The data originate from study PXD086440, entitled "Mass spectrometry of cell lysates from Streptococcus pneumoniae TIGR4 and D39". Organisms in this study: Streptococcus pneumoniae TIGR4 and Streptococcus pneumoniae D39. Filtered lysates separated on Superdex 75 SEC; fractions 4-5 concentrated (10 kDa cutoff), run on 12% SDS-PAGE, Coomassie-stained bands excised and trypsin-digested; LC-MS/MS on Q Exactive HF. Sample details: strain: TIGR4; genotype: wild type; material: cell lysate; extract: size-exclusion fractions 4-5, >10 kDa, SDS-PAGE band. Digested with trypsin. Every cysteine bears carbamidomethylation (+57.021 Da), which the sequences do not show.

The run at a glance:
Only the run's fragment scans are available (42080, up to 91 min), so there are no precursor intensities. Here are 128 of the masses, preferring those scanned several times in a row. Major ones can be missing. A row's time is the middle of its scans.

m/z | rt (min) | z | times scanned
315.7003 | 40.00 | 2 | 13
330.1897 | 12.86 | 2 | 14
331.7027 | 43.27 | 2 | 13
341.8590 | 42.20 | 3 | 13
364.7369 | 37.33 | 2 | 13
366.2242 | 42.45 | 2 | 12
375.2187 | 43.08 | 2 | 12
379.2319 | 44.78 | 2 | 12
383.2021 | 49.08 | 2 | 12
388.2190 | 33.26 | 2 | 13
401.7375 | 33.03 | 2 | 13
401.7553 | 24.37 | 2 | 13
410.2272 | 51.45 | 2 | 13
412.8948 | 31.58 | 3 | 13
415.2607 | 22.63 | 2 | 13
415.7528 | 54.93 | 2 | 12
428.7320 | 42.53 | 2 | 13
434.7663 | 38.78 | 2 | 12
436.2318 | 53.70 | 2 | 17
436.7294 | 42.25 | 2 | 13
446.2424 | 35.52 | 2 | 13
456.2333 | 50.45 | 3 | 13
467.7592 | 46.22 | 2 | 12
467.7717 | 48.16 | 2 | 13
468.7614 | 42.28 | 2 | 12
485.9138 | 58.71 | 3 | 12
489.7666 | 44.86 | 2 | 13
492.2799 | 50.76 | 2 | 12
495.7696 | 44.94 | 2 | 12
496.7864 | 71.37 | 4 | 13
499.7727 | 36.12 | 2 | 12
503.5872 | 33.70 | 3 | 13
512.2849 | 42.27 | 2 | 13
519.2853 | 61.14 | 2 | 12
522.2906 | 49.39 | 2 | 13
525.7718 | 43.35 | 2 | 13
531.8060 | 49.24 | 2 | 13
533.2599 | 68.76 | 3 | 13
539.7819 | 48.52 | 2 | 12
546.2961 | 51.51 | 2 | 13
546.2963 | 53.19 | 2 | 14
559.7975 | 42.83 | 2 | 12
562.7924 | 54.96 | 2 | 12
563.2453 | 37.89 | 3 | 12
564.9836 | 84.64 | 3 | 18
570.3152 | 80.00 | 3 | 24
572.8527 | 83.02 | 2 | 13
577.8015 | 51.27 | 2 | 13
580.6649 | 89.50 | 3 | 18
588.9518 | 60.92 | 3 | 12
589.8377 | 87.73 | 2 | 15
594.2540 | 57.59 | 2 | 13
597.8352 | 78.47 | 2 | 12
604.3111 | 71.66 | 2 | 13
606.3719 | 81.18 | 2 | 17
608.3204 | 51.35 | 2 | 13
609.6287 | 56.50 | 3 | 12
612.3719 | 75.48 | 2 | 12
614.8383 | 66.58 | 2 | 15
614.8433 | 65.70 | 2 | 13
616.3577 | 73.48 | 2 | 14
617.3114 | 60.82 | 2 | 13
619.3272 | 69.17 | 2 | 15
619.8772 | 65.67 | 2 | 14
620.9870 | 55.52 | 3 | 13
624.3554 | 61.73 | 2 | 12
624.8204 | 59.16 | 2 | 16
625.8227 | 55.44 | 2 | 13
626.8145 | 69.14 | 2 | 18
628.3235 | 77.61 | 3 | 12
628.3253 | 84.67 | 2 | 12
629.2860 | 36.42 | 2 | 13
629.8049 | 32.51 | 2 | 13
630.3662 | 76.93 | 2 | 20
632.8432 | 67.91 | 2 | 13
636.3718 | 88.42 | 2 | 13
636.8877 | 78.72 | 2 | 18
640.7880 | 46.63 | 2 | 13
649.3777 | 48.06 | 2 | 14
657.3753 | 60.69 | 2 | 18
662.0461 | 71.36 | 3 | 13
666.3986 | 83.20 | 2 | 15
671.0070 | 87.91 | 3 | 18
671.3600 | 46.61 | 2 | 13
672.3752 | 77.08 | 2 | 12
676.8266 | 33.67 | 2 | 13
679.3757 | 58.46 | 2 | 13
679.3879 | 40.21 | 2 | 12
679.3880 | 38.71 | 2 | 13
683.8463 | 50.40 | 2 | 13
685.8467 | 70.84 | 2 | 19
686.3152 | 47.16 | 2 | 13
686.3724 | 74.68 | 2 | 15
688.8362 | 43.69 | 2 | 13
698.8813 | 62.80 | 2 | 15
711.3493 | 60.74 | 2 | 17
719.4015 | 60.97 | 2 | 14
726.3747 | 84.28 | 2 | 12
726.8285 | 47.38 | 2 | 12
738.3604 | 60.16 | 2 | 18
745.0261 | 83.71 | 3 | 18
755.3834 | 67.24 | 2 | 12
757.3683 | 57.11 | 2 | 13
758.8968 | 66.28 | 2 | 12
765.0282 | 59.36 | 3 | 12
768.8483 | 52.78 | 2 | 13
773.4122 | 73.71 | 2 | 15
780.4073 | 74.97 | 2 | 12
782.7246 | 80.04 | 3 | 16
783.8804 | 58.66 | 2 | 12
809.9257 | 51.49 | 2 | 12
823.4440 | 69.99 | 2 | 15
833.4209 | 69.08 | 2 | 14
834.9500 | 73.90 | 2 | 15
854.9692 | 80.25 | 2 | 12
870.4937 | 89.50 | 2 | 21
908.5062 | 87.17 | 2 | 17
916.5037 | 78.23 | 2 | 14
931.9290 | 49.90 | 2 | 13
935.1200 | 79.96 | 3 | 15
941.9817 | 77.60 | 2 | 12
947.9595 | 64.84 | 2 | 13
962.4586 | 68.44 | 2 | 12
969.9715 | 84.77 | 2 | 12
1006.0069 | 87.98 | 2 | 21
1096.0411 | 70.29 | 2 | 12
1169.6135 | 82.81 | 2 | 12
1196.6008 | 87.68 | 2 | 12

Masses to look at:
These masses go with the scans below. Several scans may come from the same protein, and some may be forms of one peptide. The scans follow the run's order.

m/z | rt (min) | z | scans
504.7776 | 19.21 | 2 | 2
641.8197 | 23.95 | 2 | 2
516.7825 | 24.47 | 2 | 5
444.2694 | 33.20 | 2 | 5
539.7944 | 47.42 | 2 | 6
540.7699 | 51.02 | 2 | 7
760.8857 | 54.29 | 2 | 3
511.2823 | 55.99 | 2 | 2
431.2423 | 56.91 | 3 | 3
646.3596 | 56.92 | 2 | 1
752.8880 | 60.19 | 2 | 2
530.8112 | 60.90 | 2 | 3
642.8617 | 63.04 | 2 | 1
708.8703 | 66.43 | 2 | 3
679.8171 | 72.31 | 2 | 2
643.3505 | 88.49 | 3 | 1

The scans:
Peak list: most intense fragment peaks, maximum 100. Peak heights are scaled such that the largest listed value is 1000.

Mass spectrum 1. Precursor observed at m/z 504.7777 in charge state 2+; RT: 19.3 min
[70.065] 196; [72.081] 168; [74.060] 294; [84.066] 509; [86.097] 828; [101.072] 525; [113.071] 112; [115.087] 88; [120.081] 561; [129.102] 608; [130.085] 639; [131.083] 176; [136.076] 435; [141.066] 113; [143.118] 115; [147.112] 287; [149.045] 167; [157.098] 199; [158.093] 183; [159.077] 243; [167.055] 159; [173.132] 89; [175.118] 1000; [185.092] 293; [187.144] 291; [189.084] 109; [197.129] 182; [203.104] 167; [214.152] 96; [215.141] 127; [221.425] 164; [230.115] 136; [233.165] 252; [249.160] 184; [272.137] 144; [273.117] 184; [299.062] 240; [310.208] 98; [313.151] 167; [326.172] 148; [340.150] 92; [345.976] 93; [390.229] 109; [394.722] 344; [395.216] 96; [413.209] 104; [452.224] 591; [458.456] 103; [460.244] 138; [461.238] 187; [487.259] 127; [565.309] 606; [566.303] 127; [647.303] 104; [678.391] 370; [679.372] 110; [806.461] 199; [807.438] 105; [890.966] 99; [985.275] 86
Proposed sequence: TTQLIYNR
Certainty: 0.99
From: Glycosyl hydrolase, family protein 31 (SPD_0285, A0A0H2ZNX8)
Matched peaks:
175.12,y1
86.10,imm. L/I
565.31,y4
452.22,y3
101.07,imm. Q
136.08,imm. Y
678.39,y5
74.06,a1
185.09,b2-H2O
806.46,y6
158.09,y1-NH3
313.15,b3-H2O
203.10,b2
272.14,y2-NH3
395.22,y6-NH3^2

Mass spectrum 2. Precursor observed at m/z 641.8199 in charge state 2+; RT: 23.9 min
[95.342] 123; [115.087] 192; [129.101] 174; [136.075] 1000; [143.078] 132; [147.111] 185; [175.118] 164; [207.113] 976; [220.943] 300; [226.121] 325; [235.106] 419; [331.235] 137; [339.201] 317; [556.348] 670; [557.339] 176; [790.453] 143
Proposed sequence: AYEEAYPQIAK
Certainty: 0.99
From: Glycosyl hydrolase, family protein 31 (SPD_0285, A0A0H2ZNX8)
Matched peaks:
136.08,imm. Y
207.11,a2
556.35,y5
235.11,b2
226.12,int(PQ)
147.11,y1
790.45,y7
331.24,y3

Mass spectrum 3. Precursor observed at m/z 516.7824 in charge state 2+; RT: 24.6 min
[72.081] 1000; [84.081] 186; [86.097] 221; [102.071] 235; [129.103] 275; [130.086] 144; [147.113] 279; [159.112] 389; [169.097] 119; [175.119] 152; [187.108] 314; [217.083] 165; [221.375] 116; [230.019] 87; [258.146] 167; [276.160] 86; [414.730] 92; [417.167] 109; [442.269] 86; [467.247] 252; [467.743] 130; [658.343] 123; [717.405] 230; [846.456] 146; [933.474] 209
Proposed sequence: VSEAEKLEK
Certainty: 0.99
From: Trans-2-decenoyl-[acyl-carrier-protein] isomerase (fabM, Q8DR19)
Matched peaks:
72.08,imm. V
159.11,a2
187.11,b2
147.11,y1
129.10,y1-H2O
467.25,y8^2
86.10,imm. L/I
84.08,imm. K-NH3
258.15,y2-H2O
217.08,int(SE)
846.46,y7
130.09,y1-NH3
169.10,b2-H2O
414.73,y7-H2O^2
442.27,int(AEKL)

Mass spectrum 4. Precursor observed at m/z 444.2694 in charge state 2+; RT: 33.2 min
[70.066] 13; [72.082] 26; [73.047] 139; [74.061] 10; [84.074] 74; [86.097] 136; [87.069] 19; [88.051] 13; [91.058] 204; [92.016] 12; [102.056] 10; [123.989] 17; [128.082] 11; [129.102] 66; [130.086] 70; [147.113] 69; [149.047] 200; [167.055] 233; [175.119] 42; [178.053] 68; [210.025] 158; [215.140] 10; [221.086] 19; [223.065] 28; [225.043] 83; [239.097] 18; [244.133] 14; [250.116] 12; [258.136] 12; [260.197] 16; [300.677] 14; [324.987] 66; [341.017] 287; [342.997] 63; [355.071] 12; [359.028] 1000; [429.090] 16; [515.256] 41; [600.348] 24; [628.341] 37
Proposed sequence: TREQLLK
Certainty: 0.80
From: Trans-2-decenoyl-[acyl-carrier-protein] isomerase (fabM, Q8DR19), if the peptide is right
Matched peaks:
86.10,imm. L/I
130.09,y1-NH3
147.11,y1
129.10,y1-H2O
515.26,b4
628.34,b5
600.35,a5
260.20,y2
258.14,b4^2
74.06,a1
102.06,imm. E

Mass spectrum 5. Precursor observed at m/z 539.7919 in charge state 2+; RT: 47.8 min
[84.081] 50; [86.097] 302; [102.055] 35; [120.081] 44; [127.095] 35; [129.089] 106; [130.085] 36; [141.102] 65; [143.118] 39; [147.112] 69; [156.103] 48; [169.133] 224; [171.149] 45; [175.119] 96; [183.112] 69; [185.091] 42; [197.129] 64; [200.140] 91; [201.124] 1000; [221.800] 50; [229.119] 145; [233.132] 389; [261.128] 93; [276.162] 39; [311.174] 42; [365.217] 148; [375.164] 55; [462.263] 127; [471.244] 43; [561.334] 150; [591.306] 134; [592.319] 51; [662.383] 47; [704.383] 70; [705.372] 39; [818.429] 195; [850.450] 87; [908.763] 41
Proposed sequence: DISTTPVFAK
Certainty: 0.99
From: Glycosyl hydrolase, family protein 31 (SPD_0285, A0A0H2ZNX8)
Matched peaks:
201.12,a2
86.10,imm. L/I
169.13,int(PV-CO)
561.33,y5
365.22,y3
229.12,b2
200.14,y2-H2O
850.45,y8
147.11,y1
197.13,int(PV)
84.08,imm. K-NH3
662.38,y6
120.08,imm. F
130.09,y1-NH3

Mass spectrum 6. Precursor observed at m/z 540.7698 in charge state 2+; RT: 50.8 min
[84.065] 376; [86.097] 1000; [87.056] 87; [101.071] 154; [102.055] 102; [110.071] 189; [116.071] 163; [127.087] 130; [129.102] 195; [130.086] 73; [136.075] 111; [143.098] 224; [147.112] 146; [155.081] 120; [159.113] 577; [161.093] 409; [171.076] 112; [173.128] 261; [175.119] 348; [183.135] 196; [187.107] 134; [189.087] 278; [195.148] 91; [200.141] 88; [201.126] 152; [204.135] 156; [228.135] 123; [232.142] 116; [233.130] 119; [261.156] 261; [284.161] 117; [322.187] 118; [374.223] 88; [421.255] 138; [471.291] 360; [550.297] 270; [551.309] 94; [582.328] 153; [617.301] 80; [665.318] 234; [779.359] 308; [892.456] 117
Proposed sequence: TSLNDEVFR
Certainty: 0.99
From: Glycosyl hydrolase, family protein 31 (SPD_0285, A0A0H2ZNX8)
Matched peaks:
86.10,imm. L/I
161.09,a2
175.12,y1
779.36,y6
189.09,b2
550.30,y4
665.32,y5
421.26,y3
228.14,int(LN)
322.19,y2
892.46,y7
284.16,b3-H2O
171.08,b2-H2O
102.06,imm. E
200.14,int(LN-CO)
87.06,imm. N

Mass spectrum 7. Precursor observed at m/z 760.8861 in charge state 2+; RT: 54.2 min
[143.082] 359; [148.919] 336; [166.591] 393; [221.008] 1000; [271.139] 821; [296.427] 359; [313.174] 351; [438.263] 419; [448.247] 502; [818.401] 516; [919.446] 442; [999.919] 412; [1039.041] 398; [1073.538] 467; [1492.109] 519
Proposed sequence: AAQLAM[Oxidation]TGEALTAEK
Certainty: 0.60
From: Trans-2-decenoyl-[acyl-carrier-protein] isomerase (fabM, Q8DR19), if the peptide is right
Matched peaks:
271.14,b3
448.25,y4
1073.54,b11
143.08,b2

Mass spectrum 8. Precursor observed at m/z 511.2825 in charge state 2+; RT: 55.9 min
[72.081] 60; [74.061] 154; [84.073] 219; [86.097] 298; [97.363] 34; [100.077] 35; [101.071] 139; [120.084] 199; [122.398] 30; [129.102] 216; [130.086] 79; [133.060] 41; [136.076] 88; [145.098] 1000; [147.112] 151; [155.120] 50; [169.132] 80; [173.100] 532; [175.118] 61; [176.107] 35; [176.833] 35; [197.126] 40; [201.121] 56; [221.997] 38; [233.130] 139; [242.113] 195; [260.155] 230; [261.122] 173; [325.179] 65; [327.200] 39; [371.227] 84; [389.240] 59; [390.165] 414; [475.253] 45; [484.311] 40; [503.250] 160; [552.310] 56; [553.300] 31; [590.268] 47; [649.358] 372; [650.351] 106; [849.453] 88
Proposed sequence: TASLPYELK
Certainty: 0.95
From: Glycosyl hydrolase, family protein 31 (SPD_0285, A0A0H2ZNX8)
Matched peaks:
145.10,a2
390.17,int(PYE)
649.36,y5
86.10,imm. L/I
129.10,y1-H2O
242.11,b3-H2O
261.12,int(PY)
503.25,int(LPYE)
74.06,a1
147.11,y1
233.13,int(PY-CO)
136.08,imm. Y
371.23,y3-H2O
130.09,y1-NH3
325.18,y5^2
389.24,y3
552.31,y4

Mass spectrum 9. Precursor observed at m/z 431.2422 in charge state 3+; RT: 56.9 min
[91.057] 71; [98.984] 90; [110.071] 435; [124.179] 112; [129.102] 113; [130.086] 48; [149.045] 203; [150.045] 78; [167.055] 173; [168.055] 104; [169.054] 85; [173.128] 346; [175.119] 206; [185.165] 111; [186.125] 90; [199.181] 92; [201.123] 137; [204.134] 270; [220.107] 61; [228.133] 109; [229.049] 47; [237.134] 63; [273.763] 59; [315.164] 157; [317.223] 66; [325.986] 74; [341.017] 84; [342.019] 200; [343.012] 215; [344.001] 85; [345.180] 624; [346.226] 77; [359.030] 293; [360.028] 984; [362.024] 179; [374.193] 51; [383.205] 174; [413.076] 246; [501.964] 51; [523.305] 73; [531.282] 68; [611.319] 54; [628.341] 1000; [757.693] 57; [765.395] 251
Proposed sequence: LSLNVHPADGIR
Certainty: 0.90
From: Glycosyl hydrolase, family protein 31 (SPD_0285, A0A0H2ZNX8)
Matched peaks:
628.34,y6
110.07,imm. H
173.13,a2
765.40,y7
175.12,y1
383.21,y7^2
315.16,int(SLN)
201.12,b2
611.32,y6-NH3

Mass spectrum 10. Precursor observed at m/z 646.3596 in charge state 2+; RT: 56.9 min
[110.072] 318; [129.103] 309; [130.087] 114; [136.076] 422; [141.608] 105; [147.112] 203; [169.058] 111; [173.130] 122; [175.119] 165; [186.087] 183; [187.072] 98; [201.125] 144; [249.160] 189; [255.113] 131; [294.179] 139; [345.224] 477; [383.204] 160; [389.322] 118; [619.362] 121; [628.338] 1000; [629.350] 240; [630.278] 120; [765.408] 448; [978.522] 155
Same neutral mass as scan 9, in a different charge state and at about the same time. Recurring here: scan 9's b2, y1, y6, y7 and y7^2.
Proposed sequence: LSLNVHPADGIR
Certainty: 0.99
From: Glycosyl hydrolase, family protein 31 (SPD_0285, A0A0H2ZNX8)
Matched peaks:
628.34,y6
345.22,y3
765.41,y7
110.07,imm. H
175.12,y1
383.20,y7^2
978.52,y9
201.13,b2
173.13,a2
187.07,int(AD)

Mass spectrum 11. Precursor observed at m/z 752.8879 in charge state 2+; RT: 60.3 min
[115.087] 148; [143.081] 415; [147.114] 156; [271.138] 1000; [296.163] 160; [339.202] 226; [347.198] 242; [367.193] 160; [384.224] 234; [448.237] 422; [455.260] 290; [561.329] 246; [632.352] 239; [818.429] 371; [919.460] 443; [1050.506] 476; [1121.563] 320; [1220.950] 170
Proposed sequence: AAQLAMTGEALTAEK
Certainty: 0.99
From: Trans-2-decenoyl-[acyl-carrier-protein] isomerase (fabM, Q8DR19)
Matched peaks:
271.14,b3
1050.51,y10
919.46,y9
448.24,y4
143.08,b2
818.43,y8
1121.56,y11
455.26,b5
561.33,y5
347.20,y3
632.35,y6
384.22,b4
367.19,b4-NH3
147.11,y1
115.09,a2

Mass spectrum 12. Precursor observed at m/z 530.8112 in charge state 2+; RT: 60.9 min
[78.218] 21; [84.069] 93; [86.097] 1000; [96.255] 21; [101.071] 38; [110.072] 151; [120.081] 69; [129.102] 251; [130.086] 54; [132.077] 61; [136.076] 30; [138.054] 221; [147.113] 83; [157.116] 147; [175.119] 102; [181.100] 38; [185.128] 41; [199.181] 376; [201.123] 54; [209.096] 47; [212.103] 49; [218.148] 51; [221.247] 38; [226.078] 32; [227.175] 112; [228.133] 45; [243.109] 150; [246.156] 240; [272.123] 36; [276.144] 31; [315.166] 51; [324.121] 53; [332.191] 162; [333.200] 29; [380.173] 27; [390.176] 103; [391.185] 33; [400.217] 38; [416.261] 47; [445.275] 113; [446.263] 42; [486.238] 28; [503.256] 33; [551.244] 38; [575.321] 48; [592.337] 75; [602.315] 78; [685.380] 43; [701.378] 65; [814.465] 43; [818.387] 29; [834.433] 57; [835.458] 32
Proposed sequence: LLNQFINAK
Certainty: 0.99
From: Glycosyl hydrolase, family protein 31 (SPD_0285, A0A0H2ZNX8)
Matched peaks:
86.10,imm. L/I
199.18,a2
129.10,y1-H2O
332.19,y3
243.11,int(NQ)
445.28,y4
227.18,b2
390.18,int(NQF)
147.11,y1
592.34,y5
120.08,imm. F
834.43,y7
130.09,y1-NH3
201.12,y2-NH3
315.17,y3-NH3
218.15,y2
575.32,y5-NH3
228.13,int(LN)
101.07,imm. Q
503.26,int(LNQF)

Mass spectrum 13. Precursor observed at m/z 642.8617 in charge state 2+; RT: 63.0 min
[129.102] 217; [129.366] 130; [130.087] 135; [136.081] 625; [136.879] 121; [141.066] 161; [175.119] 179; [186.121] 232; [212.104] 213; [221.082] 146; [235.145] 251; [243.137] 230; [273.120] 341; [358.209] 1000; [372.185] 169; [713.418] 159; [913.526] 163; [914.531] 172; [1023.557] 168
Proposed sequence: GTNVSIIELPNK
Certainty: 0.90
From: Glycosyl hydrolase, family protein 31 (SPD_0285, A0A0H2ZNX8)
Matched peaks:
358.21,y3
273.12,b3
129.10,y1-H2O
212.10,int(PN)
914.53,y8 isotope
372.19,b4
913.53,y8
141.07,b2-H2O
713.42,y6
130.09,y1-NH3

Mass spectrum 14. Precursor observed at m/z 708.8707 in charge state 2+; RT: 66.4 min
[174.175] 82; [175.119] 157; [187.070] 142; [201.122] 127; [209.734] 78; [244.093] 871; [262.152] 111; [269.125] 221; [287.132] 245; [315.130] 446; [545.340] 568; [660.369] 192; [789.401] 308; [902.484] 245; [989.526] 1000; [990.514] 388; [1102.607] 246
Proposed sequence: ADGAISLEDGIISR
Certainty: 0.99
From: Glycosyl hydrolase, family protein 31 (SPD_0285, A0A0H2ZNX8)
Matched peaks:
989.53,y9
244.09,b3
545.34,y5
315.13,b4
789.40,y7
1102.61,y10
287.13,a4
902.48,y8
660.37,y6
175.12,y1
187.07,b2
201.12,int(IS)
262.15,y2

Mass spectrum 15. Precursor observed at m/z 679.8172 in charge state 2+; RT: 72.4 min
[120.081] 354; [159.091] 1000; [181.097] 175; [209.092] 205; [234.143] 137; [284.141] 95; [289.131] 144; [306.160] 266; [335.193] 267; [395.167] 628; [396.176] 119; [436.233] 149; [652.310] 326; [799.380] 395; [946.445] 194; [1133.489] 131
Proposed sequence: EPWFFSETTSK
Certainty: 0.99
From: Glycosyl hydrolase, family protein 31 (SPD_0285, A0A0H2ZNX8)
Matched peaks:
159.09,imm. W
395.17,b3-H2O
799.38,y7
120.08,imm. F
652.31,y6
335.19,y3
209.09,b2-H2O
946.45,y8
436.23,y4
234.14,y2

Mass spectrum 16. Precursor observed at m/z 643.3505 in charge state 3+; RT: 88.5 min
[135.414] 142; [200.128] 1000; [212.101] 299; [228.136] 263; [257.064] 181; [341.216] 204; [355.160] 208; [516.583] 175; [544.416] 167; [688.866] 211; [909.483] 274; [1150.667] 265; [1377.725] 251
Proposed sequence: NLIPNPEQLLQQLHDR
Certainty: 0.90
From: Glycosyl hydrolase, family protein 31 (SPD_0285, A0A0H2ZNX8)
Matched peaks:
909.48,y7
228.14,b2
688.87,y11^2
355.16,int(PEQ)
341.22,b3

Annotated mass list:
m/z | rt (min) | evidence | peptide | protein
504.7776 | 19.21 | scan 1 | TTQLIYNR | Glycosyl hydrolase, family protein 31 (A0A0H2ZNX8)
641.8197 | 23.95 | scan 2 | AYEEAYPQIAK | Glycosyl hydrolase, family protein 31 (A0A0H2ZNX8)
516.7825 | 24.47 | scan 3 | VSEAEKLEK | fabM
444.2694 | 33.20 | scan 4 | TREQLLK (uncertain) | fabM, if the peptide is right
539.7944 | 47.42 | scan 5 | DISTTPVFAK | Glycosyl hydrolase, family protein 31 (A0A0H2ZNX8)
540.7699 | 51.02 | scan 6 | TSLNDEVFR | Glycosyl hydrolase, family protein 31 (A0A0H2ZNX8)
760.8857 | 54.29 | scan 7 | AAQLAM[Oxidation]TGEALTAEK (uncertain) | fabM, if the peptide is right
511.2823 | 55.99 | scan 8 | TASLPYELK | Glycosyl hydrolase, family protein 31 (A0A0H2ZNX8)
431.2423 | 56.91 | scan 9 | LSLNVHPADGIR | Glycosyl hydrolase, family protein 31 (A0A0H2ZNX8)
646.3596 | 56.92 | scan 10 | LSLNVHPADGIR | Glycosyl hydrolase, family protein 31 (A0A0H2ZNX8)
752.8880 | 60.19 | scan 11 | AAQLAMTGEALTAEK | fabM
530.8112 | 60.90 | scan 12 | LLNQFINAK | Glycosyl hydrolase, family protein 31 (A0A0H2ZNX8)
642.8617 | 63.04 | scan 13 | GTNVSIIELPNK | Glycosyl hydrolase, family protein 31 (A0A0H2ZNX8)
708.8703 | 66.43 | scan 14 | ADGAISLEDGIISR | Glycosyl hydrolase, family protein 31 (A0A0H2ZNX8)
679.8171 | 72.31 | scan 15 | EPWFFSETTSK | Glycosyl hydrolase, family protein 31 (A0A0H2ZNX8)
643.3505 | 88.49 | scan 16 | NLIPNPEQLLQQLHDR | Glycosyl hydrolase, family protein 31 (A0A0H2ZNX8)

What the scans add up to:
- Scans 1, 2, 5, 6, 8, 9, 10, 12, 13, 14, 15 and 16: 11 peptides of Glycosyl hydrolase, family protein 31 (SPD_0285, A0A0H2ZNX8). These scans cover residues 33-40, 111-124, 243-258, 262-284, 448-458, 562-571, 652-663, 677-685, 689-697 and 700-708 of its 737 residues.
- Scans 3 and 11: 2 peptides of Trans-2-decenoyl-[acyl-carrier-protein] isomerase (fabM, Q8DR19). These scans cover residues 159-173 and 183-191 of its 261 residues. Scans 4 and 7 may belong here too.